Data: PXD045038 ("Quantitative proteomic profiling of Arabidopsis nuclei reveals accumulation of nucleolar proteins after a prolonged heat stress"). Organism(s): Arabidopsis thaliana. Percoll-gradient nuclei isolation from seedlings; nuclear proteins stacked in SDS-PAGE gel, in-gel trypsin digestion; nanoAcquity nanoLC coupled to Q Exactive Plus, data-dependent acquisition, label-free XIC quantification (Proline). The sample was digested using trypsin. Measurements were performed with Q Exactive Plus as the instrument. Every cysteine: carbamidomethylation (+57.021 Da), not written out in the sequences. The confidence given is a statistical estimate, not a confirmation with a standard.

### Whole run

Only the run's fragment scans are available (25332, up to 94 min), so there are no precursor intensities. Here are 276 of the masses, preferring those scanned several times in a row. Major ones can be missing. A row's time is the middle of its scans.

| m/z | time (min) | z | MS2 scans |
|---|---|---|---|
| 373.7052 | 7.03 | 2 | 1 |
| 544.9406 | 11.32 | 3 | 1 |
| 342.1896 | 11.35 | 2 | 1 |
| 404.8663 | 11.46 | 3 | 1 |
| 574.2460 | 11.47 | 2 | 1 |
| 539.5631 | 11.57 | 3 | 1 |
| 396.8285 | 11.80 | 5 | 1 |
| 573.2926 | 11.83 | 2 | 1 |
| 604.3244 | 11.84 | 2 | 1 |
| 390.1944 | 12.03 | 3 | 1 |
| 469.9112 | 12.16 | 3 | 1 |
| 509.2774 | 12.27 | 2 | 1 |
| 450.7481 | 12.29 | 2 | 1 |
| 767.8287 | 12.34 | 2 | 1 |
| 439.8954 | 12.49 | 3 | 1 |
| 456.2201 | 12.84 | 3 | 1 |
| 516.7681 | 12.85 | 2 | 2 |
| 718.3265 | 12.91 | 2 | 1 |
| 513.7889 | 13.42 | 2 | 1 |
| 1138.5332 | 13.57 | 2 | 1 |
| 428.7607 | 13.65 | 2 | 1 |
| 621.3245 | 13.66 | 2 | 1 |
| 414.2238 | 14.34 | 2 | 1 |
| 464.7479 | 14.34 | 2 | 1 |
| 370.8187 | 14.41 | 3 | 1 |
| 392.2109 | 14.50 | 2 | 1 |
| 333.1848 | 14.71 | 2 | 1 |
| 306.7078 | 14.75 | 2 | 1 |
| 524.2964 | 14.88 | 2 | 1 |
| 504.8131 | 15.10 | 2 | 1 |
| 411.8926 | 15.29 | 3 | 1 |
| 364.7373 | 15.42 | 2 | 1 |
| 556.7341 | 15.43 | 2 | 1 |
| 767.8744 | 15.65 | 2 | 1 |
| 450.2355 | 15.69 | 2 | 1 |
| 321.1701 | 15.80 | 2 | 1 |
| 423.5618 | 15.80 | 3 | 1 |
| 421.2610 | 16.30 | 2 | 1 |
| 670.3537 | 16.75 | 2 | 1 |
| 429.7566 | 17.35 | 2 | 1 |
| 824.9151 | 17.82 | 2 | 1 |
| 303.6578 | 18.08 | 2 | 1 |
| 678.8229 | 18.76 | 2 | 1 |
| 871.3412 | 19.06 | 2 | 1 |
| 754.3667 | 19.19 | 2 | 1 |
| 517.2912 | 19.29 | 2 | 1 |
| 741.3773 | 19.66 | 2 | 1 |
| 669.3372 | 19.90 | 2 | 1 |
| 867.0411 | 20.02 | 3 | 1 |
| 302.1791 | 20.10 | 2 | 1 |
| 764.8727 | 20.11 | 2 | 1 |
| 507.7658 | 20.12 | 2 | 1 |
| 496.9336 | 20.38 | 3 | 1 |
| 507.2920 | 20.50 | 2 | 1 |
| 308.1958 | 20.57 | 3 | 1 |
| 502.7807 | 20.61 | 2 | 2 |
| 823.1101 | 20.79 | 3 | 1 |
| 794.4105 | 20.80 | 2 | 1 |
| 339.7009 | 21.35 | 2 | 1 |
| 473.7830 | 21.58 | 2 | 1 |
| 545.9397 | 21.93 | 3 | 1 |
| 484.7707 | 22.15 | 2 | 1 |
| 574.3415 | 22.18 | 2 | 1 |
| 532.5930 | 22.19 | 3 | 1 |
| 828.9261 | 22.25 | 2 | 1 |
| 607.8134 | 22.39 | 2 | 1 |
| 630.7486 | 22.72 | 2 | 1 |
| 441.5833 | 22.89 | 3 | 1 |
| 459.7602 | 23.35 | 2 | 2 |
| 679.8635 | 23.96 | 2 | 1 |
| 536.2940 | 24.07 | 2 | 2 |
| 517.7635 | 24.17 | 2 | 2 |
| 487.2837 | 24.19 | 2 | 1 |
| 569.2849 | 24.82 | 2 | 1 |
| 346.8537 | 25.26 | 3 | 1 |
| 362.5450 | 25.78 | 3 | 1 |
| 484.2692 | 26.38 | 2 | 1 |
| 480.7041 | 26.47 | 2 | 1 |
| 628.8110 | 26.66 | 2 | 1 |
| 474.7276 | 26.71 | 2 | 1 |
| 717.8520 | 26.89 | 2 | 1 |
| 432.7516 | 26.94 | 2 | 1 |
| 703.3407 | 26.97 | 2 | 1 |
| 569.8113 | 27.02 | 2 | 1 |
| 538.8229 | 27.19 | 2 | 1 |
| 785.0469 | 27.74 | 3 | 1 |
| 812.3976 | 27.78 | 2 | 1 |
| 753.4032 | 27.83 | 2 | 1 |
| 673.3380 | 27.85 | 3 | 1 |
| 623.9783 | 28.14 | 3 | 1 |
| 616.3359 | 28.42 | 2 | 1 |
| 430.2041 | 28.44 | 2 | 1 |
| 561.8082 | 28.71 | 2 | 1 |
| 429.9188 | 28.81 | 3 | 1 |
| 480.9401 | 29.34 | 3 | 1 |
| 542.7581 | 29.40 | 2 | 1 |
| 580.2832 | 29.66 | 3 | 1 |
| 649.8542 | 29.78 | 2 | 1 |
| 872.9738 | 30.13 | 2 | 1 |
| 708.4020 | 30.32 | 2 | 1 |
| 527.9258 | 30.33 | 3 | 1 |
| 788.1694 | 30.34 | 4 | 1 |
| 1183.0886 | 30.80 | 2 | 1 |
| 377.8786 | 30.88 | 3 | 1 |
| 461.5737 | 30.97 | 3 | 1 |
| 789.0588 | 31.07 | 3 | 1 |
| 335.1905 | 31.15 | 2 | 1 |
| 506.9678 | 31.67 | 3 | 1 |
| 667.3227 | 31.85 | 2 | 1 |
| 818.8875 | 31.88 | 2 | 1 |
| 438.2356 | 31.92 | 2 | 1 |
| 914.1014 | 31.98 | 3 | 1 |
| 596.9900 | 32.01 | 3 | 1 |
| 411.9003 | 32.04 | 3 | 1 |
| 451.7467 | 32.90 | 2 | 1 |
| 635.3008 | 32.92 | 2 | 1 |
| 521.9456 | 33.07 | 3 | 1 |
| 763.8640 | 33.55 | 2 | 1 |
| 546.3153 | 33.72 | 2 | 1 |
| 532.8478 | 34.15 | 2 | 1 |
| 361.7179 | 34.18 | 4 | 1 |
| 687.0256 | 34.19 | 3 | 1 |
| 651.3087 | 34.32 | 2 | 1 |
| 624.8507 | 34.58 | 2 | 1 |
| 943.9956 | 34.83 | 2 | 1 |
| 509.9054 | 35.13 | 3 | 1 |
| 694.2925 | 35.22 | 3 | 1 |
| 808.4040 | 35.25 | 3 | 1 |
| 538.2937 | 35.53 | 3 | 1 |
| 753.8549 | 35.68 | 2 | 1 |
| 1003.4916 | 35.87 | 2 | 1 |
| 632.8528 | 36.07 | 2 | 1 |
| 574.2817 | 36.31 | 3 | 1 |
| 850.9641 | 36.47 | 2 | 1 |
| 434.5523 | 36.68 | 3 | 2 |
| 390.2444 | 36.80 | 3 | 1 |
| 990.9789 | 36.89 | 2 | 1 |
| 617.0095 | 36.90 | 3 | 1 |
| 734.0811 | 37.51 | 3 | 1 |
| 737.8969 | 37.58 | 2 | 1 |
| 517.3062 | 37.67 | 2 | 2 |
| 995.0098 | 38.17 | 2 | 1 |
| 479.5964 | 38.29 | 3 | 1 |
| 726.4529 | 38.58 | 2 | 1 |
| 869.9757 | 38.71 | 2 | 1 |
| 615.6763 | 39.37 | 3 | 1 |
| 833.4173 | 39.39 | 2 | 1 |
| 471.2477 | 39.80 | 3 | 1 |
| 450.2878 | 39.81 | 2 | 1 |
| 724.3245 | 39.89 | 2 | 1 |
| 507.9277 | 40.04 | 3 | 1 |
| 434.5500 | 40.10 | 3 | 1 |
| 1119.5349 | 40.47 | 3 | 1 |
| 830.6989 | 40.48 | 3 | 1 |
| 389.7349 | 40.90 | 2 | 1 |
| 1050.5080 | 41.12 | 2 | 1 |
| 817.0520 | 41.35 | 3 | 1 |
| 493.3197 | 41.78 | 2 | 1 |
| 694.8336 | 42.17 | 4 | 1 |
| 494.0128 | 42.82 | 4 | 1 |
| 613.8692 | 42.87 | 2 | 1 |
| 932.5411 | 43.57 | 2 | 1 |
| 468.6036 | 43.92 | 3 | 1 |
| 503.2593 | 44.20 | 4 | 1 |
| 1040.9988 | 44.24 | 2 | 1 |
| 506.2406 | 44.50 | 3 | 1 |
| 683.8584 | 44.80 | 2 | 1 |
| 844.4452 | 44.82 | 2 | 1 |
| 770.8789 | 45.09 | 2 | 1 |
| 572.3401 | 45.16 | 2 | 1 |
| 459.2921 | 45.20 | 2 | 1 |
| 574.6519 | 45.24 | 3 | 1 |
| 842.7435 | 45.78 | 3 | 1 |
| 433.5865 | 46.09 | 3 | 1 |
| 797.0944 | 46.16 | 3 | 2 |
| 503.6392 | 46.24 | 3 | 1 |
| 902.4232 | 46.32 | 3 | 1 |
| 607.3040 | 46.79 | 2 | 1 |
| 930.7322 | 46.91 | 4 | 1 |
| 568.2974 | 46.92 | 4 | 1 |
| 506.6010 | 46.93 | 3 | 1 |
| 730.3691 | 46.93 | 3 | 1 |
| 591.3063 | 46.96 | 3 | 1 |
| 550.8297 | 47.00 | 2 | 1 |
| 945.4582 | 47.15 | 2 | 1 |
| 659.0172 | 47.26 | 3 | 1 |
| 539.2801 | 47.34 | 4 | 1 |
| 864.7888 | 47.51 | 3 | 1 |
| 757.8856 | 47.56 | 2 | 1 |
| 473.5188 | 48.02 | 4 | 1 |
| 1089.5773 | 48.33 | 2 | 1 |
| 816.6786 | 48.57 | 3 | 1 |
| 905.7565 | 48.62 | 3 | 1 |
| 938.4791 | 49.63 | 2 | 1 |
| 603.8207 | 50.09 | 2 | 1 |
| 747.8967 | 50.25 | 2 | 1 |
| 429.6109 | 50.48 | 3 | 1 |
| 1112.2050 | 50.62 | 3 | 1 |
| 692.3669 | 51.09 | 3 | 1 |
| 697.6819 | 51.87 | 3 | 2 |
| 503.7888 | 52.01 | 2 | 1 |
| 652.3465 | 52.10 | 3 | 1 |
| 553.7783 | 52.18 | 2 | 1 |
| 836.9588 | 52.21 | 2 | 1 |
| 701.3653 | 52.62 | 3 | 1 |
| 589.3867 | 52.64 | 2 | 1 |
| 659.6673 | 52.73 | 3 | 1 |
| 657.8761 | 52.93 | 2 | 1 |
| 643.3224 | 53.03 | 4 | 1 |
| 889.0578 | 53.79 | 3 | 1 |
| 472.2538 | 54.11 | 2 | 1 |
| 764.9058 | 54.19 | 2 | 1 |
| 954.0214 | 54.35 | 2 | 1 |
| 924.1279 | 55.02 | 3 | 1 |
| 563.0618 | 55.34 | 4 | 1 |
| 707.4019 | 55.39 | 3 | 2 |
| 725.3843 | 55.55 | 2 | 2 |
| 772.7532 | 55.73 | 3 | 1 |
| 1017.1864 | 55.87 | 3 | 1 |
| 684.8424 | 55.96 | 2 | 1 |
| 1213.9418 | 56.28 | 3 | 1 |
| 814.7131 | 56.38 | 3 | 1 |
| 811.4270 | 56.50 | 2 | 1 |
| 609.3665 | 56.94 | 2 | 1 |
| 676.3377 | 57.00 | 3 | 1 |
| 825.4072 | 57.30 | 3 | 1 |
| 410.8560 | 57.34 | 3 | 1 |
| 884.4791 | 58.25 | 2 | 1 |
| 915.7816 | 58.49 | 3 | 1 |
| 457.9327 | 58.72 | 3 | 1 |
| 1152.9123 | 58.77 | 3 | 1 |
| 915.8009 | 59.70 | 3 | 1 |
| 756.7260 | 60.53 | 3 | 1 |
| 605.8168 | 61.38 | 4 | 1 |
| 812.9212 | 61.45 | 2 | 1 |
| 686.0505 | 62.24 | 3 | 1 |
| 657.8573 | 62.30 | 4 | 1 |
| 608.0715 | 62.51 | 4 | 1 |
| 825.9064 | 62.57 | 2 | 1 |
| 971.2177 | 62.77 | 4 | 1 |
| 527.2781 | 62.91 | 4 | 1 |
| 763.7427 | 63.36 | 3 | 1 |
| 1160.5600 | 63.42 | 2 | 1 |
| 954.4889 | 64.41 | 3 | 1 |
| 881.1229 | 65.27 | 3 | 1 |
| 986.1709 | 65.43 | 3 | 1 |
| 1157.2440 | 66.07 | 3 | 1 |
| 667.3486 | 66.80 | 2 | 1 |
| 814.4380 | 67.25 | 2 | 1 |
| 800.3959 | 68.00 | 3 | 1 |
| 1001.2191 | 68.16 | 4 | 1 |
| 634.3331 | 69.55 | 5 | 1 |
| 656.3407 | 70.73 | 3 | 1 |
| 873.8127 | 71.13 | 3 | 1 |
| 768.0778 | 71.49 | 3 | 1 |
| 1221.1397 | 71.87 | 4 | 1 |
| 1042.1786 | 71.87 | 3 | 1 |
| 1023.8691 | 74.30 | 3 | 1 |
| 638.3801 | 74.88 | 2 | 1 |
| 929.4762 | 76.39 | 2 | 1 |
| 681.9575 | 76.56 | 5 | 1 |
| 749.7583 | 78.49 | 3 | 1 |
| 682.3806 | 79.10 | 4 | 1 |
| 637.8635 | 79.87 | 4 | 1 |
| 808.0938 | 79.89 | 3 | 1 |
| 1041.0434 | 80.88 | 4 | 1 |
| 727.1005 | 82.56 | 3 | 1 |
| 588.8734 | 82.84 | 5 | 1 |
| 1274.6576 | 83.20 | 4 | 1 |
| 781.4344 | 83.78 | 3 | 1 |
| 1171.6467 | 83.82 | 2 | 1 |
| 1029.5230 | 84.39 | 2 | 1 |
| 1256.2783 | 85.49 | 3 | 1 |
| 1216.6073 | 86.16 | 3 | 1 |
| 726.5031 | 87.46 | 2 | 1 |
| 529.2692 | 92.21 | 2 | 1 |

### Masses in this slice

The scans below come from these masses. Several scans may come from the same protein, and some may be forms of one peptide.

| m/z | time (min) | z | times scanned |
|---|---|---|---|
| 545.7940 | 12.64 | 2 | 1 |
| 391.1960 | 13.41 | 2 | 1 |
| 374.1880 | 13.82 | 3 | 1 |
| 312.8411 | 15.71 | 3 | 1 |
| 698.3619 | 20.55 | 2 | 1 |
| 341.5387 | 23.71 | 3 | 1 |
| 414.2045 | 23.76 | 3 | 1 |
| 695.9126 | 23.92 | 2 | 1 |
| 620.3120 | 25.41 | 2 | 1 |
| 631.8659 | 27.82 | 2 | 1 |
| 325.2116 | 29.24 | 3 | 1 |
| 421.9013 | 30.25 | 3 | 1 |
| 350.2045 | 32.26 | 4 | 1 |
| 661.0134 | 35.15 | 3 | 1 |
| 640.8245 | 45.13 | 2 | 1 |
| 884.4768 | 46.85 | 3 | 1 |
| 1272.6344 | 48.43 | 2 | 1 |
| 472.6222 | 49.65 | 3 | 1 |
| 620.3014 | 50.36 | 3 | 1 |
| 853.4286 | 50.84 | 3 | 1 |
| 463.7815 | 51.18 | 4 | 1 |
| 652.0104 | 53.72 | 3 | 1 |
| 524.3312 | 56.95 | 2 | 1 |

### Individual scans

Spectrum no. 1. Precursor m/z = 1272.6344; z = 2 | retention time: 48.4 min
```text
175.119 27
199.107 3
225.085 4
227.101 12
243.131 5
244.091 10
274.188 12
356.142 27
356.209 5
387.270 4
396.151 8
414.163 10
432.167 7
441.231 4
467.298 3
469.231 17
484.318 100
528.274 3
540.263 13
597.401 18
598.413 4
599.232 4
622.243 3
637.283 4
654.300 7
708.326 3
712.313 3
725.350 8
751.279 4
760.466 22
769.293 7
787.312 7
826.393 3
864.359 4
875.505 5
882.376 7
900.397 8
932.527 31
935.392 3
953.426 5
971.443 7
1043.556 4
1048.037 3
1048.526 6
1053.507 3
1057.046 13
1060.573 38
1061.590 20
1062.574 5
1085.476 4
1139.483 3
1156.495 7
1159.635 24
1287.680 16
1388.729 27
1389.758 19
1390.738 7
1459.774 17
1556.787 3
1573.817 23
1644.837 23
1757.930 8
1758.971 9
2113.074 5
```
Fragment annotation: y1 +R 175.119, y2 +V 274.188, y3 +I 387.270, y4 +P 484.318, y5 +L 597.401, y6 +Y 760.466, y7 +D 875.505, y8 +G 932.527, y9 +Q 1060.573, y10 +V 1159.635, y11 +Q 1287.680, y12 +T 1388.729, y13 +A 1459.774, y14 +N 1573.817, y15 +A 1644.837, y16 +L 1757.930, y19 +PEE 2113.074, y19(2+) 1057.046, b3 +AGD 244.091, b5 +ST 432.167, b8 +PEE 787.312, b9 +L 900.397, b10 +A 971.443, b11 +N 1085.476, b12 +A 1156.495, y4-NH3 467.298, y9-NH3 1043.556, y14-NH3 1556.787, y19-H2O(2+) 1048.037, y19-NH3(2+) 1048.526, b5-H2O 414.163, b8-H2O 769.293, b9-H2O 882.376, b10-H2O 953.426, b12-NH3 1139.483, int TP 199.107, int PE 227.101, int EL 243.131, int PEE 356.142, int PEELA 540.263, int PEELAN 654.300
Shortlist:
* AGDSTPEELANATQVQGDYLPIVR: 0.99

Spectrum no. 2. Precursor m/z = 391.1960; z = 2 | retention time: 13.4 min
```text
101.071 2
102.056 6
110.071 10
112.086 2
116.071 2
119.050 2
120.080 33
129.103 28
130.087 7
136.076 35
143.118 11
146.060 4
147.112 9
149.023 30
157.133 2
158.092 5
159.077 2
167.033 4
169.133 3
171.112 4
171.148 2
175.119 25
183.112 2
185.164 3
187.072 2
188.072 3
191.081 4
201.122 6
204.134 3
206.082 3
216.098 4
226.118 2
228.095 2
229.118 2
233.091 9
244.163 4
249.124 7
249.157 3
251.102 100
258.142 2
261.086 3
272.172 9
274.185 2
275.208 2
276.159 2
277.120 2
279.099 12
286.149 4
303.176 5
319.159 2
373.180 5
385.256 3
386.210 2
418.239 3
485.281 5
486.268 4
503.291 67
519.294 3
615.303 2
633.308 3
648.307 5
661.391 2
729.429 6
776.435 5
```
Fragment annotation: no ion series assigned
Shortlist: none found

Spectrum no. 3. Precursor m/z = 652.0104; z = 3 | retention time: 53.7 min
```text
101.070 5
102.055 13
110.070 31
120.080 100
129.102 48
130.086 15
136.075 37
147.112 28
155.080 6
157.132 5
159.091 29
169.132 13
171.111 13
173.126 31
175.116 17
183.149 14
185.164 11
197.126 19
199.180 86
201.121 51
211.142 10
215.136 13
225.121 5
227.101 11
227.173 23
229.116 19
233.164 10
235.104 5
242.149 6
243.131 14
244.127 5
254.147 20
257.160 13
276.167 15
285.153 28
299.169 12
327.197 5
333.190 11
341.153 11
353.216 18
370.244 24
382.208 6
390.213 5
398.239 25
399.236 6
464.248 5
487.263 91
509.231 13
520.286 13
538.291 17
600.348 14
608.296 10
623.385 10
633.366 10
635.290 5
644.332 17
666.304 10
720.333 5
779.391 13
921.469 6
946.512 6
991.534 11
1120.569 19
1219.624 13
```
Fragment annotation: y1 +K 147.112, y2 +W 333.190, y3 +G 390.213, y4 +P 487.263, y5 +L 600.348, y8 +YEV 991.534, y9 +E 1120.569, y10 +V 1219.624, b2 +LL 227.173, y1-H2O 129.102, y1-NH3 130.086, a2 199.180, int EELH 509.231, imm. E 102.055, imm. H 110.070, imm. Y 136.075, imm. W 159.091
Shortlist:
* LLEELHVEYEVLPGWK: 0.90

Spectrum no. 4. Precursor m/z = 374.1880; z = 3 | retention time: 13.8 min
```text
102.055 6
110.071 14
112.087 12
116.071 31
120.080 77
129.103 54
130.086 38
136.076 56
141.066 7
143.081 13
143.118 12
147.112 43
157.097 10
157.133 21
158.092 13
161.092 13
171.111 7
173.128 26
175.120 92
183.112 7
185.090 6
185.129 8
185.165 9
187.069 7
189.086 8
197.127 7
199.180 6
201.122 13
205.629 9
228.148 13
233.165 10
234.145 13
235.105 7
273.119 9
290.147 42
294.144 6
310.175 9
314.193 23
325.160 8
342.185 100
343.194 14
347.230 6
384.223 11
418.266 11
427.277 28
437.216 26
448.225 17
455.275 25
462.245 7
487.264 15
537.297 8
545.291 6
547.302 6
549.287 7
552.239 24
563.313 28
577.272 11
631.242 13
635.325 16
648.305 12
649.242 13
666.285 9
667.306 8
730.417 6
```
Fragment annotation: y1 +R 175.120, y2 +D 290.147, y3 +F 437.216, y4 +D 552.239, y5 +N 666.285, b2 +RA 228.148, b3 +N 342.185, b4 +L 455.275, y1-NH3 158.092, y2-NH3 273.119, b3-NH3 325.160, a3 314.193, a4 427.277, imm. R-NH3 112.087, imm. F 120.080
Shortlist:
* RANLNDFDR: 0.99

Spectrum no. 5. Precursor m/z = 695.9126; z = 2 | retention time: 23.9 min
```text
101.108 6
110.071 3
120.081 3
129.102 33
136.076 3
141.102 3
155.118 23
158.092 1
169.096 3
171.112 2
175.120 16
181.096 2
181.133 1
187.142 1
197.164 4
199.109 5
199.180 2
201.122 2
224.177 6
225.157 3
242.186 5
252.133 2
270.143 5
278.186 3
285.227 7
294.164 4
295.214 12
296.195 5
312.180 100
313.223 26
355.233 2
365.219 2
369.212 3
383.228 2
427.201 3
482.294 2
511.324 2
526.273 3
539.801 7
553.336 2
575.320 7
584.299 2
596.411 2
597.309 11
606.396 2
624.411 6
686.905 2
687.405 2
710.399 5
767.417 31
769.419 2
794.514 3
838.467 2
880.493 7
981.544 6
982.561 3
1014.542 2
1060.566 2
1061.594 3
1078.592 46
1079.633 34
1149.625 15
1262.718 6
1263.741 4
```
Fragment annotation: y1 +R 175.120, y2 +H 312.180, y3 +D 427.201, y4 +V 526.273, y5 +A 597.309, y6 +I 710.399, y7 +G 767.417, y8 +I 880.493, y9 +T 981.544, y10 +P 1078.592, y10(2+) 539.801, y11 +A 1149.625, y11(2+) 575.320, y12 +L 1262.718, b2 +KL 242.186, b3 +A 313.223, b5 +PT 511.324, b6 +I 624.411, b8 +GI 794.514, b11 +AVD 1079.633, y1-NH3 158.092, y10-NH3 1061.594, b2-H2O 224.177, b2-NH3 225.157, b3-H2O 295.214, b3-NH3 296.195, b6-H2O 606.396, a1 101.108, a3 285.227, a6 596.411, parent-H2O(2+) 686.905, parent-NH3(2+) 687.405, int AP-CO 141.102, int AP 169.096, int IG 171.112, int PT-H2O 181.096, int PT 199.109, int APT-H2O 252.133, int APT 270.143, int IGIA 355.233, int PTIG 369.212, int LAPT 383.228, int PTIGI 482.294, int PTIGIA 553.336, imm. H 110.071
Shortlist:
* KLAPTIGIAVDHR: 0.99

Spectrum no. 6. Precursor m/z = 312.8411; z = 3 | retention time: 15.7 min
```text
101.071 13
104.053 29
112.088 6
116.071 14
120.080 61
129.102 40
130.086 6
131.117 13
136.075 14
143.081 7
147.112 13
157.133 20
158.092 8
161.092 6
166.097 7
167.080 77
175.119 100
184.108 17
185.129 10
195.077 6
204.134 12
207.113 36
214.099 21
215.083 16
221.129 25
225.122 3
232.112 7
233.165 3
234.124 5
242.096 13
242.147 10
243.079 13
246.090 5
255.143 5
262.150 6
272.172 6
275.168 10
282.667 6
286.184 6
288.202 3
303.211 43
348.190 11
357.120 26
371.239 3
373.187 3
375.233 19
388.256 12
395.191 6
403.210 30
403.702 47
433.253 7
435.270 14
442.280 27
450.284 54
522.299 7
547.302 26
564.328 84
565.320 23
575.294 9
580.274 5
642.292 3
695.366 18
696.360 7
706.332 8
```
Fragment annotation: y1 +R 175.119, y2 +K 303.211, y3 +F 450.284, y4 +N 564.328, y4(2+) 282.667, y5 +M 695.366, y5(2+) 348.190, b2 +IQ 242.147, b3 +M 373.187, y1-NH3 158.092, y2-NH3 286.184, y3-NH3 433.253, y4-NH3 547.302, y6-NH3(2+) 403.702, b2-NH3 225.122, int MN 246.090, imm. Q 101.071, imm. M 104.053, imm. R-NH3 112.088, imm. F 120.080
Shortlist:
* IQMNFKR: 0.99

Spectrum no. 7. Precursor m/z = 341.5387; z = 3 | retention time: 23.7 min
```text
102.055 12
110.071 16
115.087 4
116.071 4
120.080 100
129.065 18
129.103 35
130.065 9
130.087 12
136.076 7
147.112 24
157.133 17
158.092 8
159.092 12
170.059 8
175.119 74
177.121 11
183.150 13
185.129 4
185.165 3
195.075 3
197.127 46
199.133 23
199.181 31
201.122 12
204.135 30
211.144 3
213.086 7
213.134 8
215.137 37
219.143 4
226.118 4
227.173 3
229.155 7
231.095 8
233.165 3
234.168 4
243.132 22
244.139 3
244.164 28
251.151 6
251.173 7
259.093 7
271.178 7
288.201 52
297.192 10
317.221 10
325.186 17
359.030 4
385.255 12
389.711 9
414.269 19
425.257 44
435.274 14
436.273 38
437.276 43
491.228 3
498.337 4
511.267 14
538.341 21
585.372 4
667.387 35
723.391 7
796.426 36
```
Fragment annotation: y1 +R 175.119, y2 +I 288.201, y3 +H 425.257, y3(2+) 213.134, y4 +I 538.341, y5 +E 667.387, y6 +E 796.426, b2 +II 227.173, y1-NH3 158.092, y2-NH3 271.178, y5-H2O(2+) 325.186, y6-H2O(2+) 389.711, a2 199.181, imm. E 102.055, imm. H 110.071
Shortlist:
* IIEEIHIR: 0.99

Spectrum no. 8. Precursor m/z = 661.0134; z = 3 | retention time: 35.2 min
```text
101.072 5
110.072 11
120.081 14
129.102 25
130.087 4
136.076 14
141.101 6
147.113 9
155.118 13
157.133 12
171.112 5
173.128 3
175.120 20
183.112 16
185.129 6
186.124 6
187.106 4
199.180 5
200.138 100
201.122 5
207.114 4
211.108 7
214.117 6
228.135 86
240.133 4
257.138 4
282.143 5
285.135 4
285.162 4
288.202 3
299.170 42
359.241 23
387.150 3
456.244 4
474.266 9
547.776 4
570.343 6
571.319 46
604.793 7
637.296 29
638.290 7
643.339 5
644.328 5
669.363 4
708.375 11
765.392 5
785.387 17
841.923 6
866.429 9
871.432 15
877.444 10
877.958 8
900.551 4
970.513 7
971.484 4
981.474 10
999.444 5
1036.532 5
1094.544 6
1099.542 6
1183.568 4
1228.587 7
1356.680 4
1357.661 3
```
Fragment annotation: no ion series assigned
Shortlist: unknown

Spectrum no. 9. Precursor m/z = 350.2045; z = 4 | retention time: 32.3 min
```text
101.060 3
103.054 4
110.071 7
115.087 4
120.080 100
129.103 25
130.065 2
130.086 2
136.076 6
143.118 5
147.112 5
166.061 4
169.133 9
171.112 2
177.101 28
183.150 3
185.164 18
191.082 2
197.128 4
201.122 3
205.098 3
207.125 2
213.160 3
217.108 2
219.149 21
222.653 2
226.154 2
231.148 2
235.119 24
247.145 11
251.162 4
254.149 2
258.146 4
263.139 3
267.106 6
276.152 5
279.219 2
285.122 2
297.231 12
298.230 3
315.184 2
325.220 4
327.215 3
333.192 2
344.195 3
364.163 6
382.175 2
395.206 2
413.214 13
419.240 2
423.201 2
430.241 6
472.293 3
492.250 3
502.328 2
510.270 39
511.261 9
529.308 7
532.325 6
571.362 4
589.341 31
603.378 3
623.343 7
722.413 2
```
Fragment annotation: y1 +K 147.112, y2 +E 276.152, y3 +H 413.214, y4 +P 510.270, y5 +I 623.343, y6 +V 722.413, b2 +GF 205.098, b3 +K 333.192, b4 +P 430.241, b5 +V 529.308, y1-H2O 129.103, y1-NH3 130.086, y2-H2O 258.146, y2-NH3(2+) 130.065, y3-H2O 395.206, y4-H2O 492.250, b3-H2O 315.184, a2 177.101, int PV-CO 169.133, int VI-CO 185.164, int PV 197.128, int PH-CO 207.125, int VI 213.160, int VF-CO 219.149, int KP 226.154, int PH 235.119, int VF 247.145, int HE 267.106, int KPV 325.220, int PVF 344.195, imm. H 110.071, imm. F 120.080
Shortlist:
* GFKPVFVIPHEK: 0.99

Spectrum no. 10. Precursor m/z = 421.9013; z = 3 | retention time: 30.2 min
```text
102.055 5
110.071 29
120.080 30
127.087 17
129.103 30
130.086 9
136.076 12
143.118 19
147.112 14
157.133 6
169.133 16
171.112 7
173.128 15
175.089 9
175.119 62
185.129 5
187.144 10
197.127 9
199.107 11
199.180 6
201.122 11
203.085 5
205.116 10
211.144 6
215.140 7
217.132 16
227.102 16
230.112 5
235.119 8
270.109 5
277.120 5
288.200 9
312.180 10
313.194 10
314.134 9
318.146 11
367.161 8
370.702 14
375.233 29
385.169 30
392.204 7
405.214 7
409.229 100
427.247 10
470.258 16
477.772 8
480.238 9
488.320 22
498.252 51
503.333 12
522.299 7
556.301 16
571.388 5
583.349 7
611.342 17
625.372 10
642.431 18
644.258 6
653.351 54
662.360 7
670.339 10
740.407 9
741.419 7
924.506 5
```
Fragment annotation: y1 +R 175.119, y2 +H 312.180, y3 +P 409.229, y3(2+) 205.116, y4 +F 556.301, y5 +P 653.351, y8 +SAI 924.506, b2 +IP 211.144, b5 +ESA 498.252, b6 +I 611.342, y3-NH3 392.204, b5-H2O 480.238, a5 470.258, a6 583.349, int AI-CO 157.133, int AI 185.129, int PE-CO 199.107, int PE 227.102, int PH 235.119, int PES 314.134, int PESA 385.169, imm. E 102.055, imm. H 110.071, imm. F 120.080
Shortlist:
* IPESAIPFPHR: 0.99

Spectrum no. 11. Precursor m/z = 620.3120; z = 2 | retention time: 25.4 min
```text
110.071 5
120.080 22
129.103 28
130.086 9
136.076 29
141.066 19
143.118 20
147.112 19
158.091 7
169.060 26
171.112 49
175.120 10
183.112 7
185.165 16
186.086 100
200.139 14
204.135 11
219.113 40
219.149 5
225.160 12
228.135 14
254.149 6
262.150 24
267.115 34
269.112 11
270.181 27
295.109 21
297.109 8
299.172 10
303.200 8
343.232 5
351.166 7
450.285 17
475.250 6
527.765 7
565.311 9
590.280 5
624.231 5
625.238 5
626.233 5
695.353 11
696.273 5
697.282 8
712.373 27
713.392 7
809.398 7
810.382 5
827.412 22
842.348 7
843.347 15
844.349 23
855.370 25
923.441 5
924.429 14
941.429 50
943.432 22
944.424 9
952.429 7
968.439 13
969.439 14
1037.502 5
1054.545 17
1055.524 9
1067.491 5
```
Fragment annotation: y1 +K 147.112, y3 +RF 450.285, y4 +D 565.311, y5 +F 712.373, y6 +D 827.412, y7 +N 941.429, y8 +L 1054.545, y8(2+) 527.765, b2 +AN 186.086, b3 +L 299.172, y1-H2O 129.103, y1-NH3 130.086, y5-NH3 695.353, y6-H2O 809.398, y6-NH3 810.382, y7-H2O 923.441, y7-NH3 924.429, y8-NH3 1037.502, b2-NH3 169.060, a2 158.091, imm. F 120.080
Shortlist:
* ANLNDFDRFK: 0.99

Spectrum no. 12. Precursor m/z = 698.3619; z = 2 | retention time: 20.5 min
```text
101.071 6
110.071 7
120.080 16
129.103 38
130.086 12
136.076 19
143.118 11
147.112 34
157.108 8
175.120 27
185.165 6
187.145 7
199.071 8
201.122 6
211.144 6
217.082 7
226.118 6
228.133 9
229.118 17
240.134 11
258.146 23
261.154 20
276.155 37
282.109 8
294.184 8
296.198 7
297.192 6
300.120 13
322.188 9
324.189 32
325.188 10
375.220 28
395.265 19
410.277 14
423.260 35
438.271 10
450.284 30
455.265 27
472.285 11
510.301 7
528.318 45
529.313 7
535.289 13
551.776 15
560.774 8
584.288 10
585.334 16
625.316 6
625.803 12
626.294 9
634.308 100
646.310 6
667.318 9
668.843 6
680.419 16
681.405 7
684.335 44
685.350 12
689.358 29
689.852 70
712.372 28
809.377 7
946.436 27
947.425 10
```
Relative to scan 11, this peptide measures about 156.10 Da heavier. Recurring here: scan 11's y1, y3 and y5. Moved by the same mass: that scan's b3 to 455.265 (b4 here).
Fragment annotation: y1 +K 147.112, y2 +F 294.184, y3 +R 450.284, y5 +FD 712.372, b4 455.265, b6 +ND 684.335, b8 +FD 946.436, b9(2+) +R 551.776, b10(2+) +F 625.316, y1-H2O 129.103, y1-NH3 130.086, b5-H2O(2+) 276.155, b6-NH3 667.318, parent-H2O(2+) 689.358, parent-NH3(2+) 689.852, imm. F 120.080
Shortlist:
* RANLNDFDRFK: 0.99

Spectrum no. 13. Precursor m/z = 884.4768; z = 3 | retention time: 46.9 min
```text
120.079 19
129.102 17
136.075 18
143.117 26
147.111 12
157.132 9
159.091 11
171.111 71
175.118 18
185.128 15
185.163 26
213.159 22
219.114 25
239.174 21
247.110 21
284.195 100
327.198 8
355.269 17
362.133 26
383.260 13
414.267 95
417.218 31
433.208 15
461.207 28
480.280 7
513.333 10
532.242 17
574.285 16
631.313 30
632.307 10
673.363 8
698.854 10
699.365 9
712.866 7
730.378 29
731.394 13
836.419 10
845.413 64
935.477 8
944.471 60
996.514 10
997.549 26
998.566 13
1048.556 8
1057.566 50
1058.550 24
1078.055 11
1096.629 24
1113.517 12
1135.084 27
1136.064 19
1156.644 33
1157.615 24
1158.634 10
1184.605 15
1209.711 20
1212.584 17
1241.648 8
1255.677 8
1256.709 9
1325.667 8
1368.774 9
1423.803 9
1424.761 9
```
Fragment annotation: y1 +R 175.118, y3 +QN 417.218, y4 +D 532.242, y5 +V 631.313, y6 +V 730.378, y7 +D 845.413, y8 +V 944.471, y9 +I 1057.566, y10 +V 1156.644, y11 +V 1255.677, y12 +L 1368.774, y18(2+) 996.514, y19(2+) +Y 1078.055, y20(2+) +N 1135.084, y21(2+) +V 1184.605, b2 +VA 171.111, b3 +L 284.195, b4 +V 383.260, b13(2+) 698.854, b5-NH3 480.280, b7-H2O 699.365, a2 143.117, a4 355.269, int AL-CO 157.132, int AL 185.128, int LV-CO 185.163, int LV 213.159, int LVN 327.198, imm. Y 136.075
Shortlist:
* VALVNYGEDHGKLVVIVDVVDQNR: 0.99

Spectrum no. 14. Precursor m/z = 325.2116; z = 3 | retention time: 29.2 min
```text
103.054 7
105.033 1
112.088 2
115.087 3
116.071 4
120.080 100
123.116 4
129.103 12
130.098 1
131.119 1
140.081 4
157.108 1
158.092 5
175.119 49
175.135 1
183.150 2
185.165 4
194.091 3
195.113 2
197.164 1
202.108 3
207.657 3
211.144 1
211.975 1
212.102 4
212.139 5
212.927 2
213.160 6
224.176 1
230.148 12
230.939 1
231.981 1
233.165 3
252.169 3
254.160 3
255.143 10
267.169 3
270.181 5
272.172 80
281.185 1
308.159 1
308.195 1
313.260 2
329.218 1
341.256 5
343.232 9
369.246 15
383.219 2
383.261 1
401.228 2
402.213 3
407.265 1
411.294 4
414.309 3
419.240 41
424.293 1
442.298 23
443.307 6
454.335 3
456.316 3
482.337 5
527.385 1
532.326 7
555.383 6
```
Fragment annotation: y1 +R 175.119, y2 +P 272.172, y3 +F 419.240, y4 +I 532.326, b2 +TK 230.148, b3 +L 343.232, b4 +V 442.298, b5 +I 555.383, y1-H2O 157.108, y1-NH3 158.092, y2-H2O 254.160, y2-NH3 255.143, y3-H2O 401.228, y3-NH3 402.213, b2-H2O 212.139, b4-H2O 424.293, a4 414.309, int LV-CO 185.165, int LV 213.160, int KLV 341.256, int KLVI 454.335, imm. R-NH3 112.088, imm. F 120.080
Shortlist:
* TKLVIFPR: 0.98

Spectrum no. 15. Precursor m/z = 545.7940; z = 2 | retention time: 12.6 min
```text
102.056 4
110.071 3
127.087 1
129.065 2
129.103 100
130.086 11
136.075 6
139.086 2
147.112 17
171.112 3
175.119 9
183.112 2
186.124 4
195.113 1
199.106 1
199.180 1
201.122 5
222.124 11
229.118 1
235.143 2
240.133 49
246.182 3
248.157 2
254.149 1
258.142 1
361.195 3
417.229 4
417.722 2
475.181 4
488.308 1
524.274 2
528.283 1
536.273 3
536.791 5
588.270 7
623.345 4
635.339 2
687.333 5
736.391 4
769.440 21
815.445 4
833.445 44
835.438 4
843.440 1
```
Fragment annotation: y1 +K 147.112, y2 +V 246.182, y4 +EL 488.308, y5 +M[Oxidation] 635.339, y6 +T 736.391, y7 +P 833.445, y7(2+) 417.229, b2 +EK 258.142, y1-H2O 129.103, y1-NH3 130.086, y7-CH4SO 769.440, y7-H2O 815.445, b2-H2O 240.133, a1 102.056, parent-H2O(2+) 536.791, int PT-CO 171.112, int PT 199.106, int PTM[Oxidation]EL 588.270, int PTM[Oxidation]ELV 687.333
Shortlist:
* EKPTM[Oxidation]ELVK: 0.99

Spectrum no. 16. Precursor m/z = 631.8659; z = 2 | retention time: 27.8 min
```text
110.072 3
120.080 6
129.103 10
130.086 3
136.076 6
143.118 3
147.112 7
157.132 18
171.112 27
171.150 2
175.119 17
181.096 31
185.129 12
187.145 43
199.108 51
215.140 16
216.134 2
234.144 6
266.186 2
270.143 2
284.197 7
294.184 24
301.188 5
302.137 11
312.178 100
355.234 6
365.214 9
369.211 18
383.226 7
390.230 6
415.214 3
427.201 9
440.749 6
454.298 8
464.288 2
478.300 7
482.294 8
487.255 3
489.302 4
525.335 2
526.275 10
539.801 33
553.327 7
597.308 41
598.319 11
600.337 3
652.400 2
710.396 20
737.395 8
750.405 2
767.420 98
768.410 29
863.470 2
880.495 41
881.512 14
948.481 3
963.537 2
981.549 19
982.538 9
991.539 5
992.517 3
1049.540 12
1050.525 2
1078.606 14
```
Compared with scan 5, the neutral mass is about 128.09 Da lighter. Recurring here: that scan's y4, y5, y6, y7, y8, y9, y10 and y10(2+). Shifted by that mass: scan 5's b3 to 185.129 (b2 here), b5 to 383.226 (b4 here).
Fragment annotation: y1 +R 175.119, y2 +H 312.178, y3 +D 427.201, y4 +V 526.275, y5 +A 597.308, y6 +I 710.396, y7 +G 767.420, y8 +I 880.495, y8(2+) 440.749, y9 +T 981.549, y10 +P 1078.606, y10(2+) 539.801, b2 +LA 185.129, b4 +PT 383.226, b6 +IG 553.327, y8-NH3 863.470, y9-H2O 963.537, b4-H2O 365.214, b5-H2O 478.300, a2 157.132, a4 355.234, int IG-CO 143.118, int IG 171.112, int PT-H2O 181.096, int TI-CO 187.145, int PT 199.108, int TI 215.140, int APT 270.143, int IGI 284.197, int PTIG 369.211, int PTIGI 482.294, imm. H 110.072
Shortlist:
* LAPTIGIAVDHR: 0.99

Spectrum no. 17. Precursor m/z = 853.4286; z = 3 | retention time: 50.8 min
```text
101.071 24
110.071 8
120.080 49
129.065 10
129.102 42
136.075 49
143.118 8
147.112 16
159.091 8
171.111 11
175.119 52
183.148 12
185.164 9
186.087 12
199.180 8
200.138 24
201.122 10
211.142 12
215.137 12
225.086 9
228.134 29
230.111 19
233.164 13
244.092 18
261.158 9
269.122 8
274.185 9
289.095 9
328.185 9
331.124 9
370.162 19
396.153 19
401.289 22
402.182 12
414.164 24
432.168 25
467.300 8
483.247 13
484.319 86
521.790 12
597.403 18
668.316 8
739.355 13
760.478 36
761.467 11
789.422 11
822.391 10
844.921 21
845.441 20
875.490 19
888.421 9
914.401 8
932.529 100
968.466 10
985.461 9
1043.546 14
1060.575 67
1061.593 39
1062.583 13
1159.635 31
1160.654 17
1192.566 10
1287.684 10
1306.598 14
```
Fragment annotation: y1 +R 175.119, y2 +V 274.185, y4 +PI 484.319, y5 +L 597.403, y6 +Y 760.478, y7 +D 875.490, y8 +G 932.529, y9 +Q 1060.575, y10 +V 1159.635, y11 +Q 1287.684, b2 +AG 129.065, b3 +D 244.092, b4 +S 331.124, b5 +T 432.168, b9 914.401, b10 +A 985.461, y4-NH3 467.300, y9-NH3 1043.546, y9-H2O(2+) 521.790, b5-H2O 414.164, a2 101.071, int LP-CO 183.148, int AN 186.087, int QV-CO 200.138, int LP 211.142, int QV 228.134, int TQ 230.111, int PE[Methyl]ELAN 668.316, imm. Y 136.075
Shortlist:
* AGDSTPE[Methyl]ELANATQVQGDYLPIVR: 0.45
* AGDSTPEE[Methyl]LANATQVQGDYLPIVR: 0.45

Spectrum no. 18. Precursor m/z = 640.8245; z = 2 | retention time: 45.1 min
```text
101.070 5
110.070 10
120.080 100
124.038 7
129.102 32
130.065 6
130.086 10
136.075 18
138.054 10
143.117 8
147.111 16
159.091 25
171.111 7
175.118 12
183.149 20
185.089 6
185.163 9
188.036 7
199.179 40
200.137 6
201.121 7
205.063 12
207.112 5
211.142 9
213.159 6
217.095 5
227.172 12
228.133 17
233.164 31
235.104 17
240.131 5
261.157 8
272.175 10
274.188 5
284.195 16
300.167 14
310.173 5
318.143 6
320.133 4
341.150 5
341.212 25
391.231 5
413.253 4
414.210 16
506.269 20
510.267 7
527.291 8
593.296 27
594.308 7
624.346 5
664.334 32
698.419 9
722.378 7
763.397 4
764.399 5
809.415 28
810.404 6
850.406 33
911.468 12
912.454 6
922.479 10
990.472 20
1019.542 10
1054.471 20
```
Fragment annotation: y1 +R 175.118, y4 +PFS 506.269, y5 +S 593.296, y6 +A 664.334, y7 +W 850.406, y9 +GM[Oxidation] 1054.471, b2 +LL 227.172, b3 +G 284.195, y9-CH4SO 990.472, b6-CH4SO 624.346, a2 199.179, int LGM[Oxidation] 318.143, imm. F 120.080, imm. W 159.091
Shortlist:
* LLGM[Oxidation]WASPFSR: 0.99

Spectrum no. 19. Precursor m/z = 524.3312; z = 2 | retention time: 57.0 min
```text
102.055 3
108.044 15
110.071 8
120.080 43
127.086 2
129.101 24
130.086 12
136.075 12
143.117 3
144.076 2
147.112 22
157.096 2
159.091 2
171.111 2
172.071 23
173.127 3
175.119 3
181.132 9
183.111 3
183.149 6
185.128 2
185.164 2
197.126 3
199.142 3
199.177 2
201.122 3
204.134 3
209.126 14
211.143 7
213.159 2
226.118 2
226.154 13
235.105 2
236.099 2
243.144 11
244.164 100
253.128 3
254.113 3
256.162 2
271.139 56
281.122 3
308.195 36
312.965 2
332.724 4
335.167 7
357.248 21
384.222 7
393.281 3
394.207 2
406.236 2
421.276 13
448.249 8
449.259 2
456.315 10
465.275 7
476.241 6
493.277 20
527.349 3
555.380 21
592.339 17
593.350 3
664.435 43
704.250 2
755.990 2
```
Fragment annotation: no ion series assigned
Shortlist: unknown

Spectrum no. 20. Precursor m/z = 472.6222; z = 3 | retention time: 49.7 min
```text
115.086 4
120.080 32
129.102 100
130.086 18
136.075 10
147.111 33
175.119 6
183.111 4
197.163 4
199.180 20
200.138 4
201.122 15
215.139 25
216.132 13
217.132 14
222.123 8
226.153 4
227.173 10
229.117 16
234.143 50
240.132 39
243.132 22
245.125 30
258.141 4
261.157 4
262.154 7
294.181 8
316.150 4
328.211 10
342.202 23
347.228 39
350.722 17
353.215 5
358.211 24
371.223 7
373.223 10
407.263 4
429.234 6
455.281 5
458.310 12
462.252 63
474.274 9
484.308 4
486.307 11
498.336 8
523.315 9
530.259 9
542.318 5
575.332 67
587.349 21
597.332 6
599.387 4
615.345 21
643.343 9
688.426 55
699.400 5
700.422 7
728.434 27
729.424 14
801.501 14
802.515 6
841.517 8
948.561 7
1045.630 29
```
Fragment annotation: y1 +K 147.111, y2 +S 234.143, y3 +L 347.228, y4 +D 462.252, y5 +L 575.332, y6 +L 688.426, y7 +I 801.501, y8 +F 948.561, y9 +P 1045.630, y9(2+) 523.315, b2 +IE 243.132, b3 +K 371.223, b5 +PF 615.345, b6 +I 728.434, b7 +L 841.517, y1-H2O 129.102, y1-NH3 130.086, y2-H2O 216.132, b3-H2O 353.215, b5-H2O 597.332, a2 215.139, a5 587.349, int LS-H2O 183.111, int IL-CO 199.180, int LS 201.122, int PF-CO 217.132, int KP 226.153, int IL 227.173, int LD 229.117, int EK-H2O 240.132, int PF 245.125, int EK 258.141, int FI 261.157, int DLS 316.150, int LLD 342.202, int PFI 358.211, int KPF 373.223, int LDLS 429.234, int ILLD 455.281, int KPFI 486.307, int PFILLD 699.400, imm. F 120.080
Shortlist:
* IEKPFILLDLSK: 0.99

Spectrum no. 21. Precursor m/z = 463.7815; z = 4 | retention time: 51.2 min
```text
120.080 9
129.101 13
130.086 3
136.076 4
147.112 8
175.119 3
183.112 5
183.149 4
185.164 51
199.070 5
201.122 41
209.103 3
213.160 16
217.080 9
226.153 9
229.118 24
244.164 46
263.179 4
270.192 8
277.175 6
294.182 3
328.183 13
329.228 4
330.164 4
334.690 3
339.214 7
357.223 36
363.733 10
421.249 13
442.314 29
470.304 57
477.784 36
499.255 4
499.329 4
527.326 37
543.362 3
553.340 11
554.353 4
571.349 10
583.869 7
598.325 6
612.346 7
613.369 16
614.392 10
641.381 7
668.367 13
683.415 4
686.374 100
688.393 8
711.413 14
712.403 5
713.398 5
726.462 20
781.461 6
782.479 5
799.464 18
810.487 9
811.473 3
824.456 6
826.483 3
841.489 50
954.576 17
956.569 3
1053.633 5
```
Fragment annotation: y1 +K 147.112, y2 +P 244.164, y4 +RV 499.329, y5 +N 613.369, y6 +I 726.462, y6(2+) 363.733, y7 +D 841.489, y7(2+) 421.249, y8 +I 954.576, y8(2+) 477.784, y9 +V 1053.633, y9(2+) 527.326, y10(2+) +I 583.869, y11(2+) +D 641.381, b2 +RL 270.192, b3 +S 357.223, b4 +L 470.304, b5 +T 571.349, b6 +D 686.374, b7 +I 799.464, y1-H2O 129.101, y1-NH3 130.086, y2-H2O 226.153, y7-NH3 824.456, b3-H2O 339.214, b5-H2O 553.340, b5-H2O(2+) 277.175, b6-H2O 668.367, b6-H2O(2+) 334.690, b7-H2O 781.461, a3 329.228, a4 442.314, a5 543.362, int LS-H2O 183.112, int IV-CO 185.164, int TD-H2O 199.070, int LS 201.122, int IV 213.160, int TD 217.080, int DI 229.118, int DIV 328.183, int LTD 330.164
Shortlist:
* RLSLTDIVIDINRVPK: 0.99

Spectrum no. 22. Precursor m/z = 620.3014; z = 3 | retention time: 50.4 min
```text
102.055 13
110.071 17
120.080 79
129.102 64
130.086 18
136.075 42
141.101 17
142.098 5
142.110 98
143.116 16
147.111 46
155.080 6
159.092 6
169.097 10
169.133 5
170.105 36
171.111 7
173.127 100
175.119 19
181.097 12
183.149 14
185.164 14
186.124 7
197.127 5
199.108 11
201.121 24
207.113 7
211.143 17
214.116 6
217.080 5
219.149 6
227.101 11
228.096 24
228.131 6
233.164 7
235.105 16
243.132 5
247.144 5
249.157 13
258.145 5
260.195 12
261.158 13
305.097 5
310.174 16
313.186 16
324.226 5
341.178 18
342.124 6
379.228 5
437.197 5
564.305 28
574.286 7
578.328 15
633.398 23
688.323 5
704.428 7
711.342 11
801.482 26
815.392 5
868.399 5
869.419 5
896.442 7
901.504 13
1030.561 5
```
Fragment annotation: no ion series assigned
Shortlist: none found

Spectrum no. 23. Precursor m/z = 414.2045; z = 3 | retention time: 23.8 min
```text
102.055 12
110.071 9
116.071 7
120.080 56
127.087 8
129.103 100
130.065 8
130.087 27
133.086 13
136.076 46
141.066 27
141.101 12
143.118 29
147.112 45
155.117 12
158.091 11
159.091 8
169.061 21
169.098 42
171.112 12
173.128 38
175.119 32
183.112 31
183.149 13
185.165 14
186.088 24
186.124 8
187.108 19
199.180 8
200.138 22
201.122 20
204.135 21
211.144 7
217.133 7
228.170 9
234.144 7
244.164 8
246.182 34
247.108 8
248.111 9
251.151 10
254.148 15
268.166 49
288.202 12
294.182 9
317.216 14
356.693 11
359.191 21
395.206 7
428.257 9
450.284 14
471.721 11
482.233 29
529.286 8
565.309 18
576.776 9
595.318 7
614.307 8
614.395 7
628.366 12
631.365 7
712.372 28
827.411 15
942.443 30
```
Relative to scan 11, the neutral mass is about 0.98 Da heavier. The peaks in common include scan 11's b2, y1, y3, y4, y5 and y6.
Fragment annotation: y1 +K 147.112, y2 +F 294.182, y3 +R 450.284, y4 +D 565.309, y5 +F 712.372, y5(2+) 356.693, y6 +D 827.411, y7 +N[Deamidated] 942.443, y7(2+) 471.721, b2 +AN 186.088, y1-H2O 129.103, y1-NH3 130.087, y3-NH3(2+) 217.133, y9-NH3(2+) 576.776, b2-NH3 169.061, a2 158.091, imm. F 120.080
Shortlist:
* ANLN[Deamidated]DFDRFK: 0.99

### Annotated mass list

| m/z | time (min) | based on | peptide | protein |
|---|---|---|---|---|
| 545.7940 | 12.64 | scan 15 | EKPTM[Oxidation]ELVK | RPL13B |
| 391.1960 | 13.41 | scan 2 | no label | - |
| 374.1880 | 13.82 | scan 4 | RANLNDFDR | RPL14B |
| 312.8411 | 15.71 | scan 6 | IQMNFKR | RPL14B |
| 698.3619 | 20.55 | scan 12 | RANLNDFDRFK | RPL14B |
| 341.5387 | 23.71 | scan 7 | IIEEIHIR | At5g44380 |
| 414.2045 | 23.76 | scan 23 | ANLN[Deamidated]DFDRFK | RPL14B |
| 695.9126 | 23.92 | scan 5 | KLAPTIGIAVDHR | RPL13B |
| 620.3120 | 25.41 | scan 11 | ANLNDFDRFK | RPL14B |
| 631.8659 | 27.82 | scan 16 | LAPTIGIAVDHR | RPL13B |
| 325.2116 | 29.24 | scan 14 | TKLVIFPR | RPL13B |
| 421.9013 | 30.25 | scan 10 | IPESAIPFPHR | At5g44380 |
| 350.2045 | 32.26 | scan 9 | GFKPVFVIPHEK | PNSB1 |
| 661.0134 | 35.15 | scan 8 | no label | - |
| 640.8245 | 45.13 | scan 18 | LLGM[Oxidation]WASPFSR | GSTU7 |
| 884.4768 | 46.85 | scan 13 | VALVNYGEDHGKLVVIVDVVDQNR | RPL14B |
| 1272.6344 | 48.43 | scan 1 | AGDSTPEELANATQVQGDYLPIVR | RPL13B |
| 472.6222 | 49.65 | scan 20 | IEKPFILLDLSK | At5g44380 |
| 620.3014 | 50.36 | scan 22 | no label | - |
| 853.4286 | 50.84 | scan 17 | AGDSTPE[Methyl]ELANATQVQGDYLPIVR (site uncertain) | RPL13B |
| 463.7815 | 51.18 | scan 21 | RLSLTDIVIDINRVPK | RPL14B (or a close relative) |
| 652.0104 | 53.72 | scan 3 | LLEELHVEYEVLPGWK | PURA |
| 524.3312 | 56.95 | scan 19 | no label | - |

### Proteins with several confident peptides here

- Scans 1, 5, 14, 15, 16 and 17: 5 peptides of Large ribosomal subunit protein eL13z (RPL13B, P41127). These scans cover residues 87-99, 120-127 and 134-166 of its 206 residues.
- Scans 4, 6, 11, 12, 13, 21 and 23: 6 peptides of Large ribosomal subunit protein eL14y (RPL14B, Q9T043). These scans cover residues 12-35, 46-67 and 99-109 of its 134 residues. 1 of the peptides could also come from a close relative.
- Scans 7, 10 and 20: 3 peptides of Berberine bridge enzyme-like 24 (At5g44380, Q9FKV0). These scans cover residues 131-142, 291-298 and 424-434 of its 541 residues.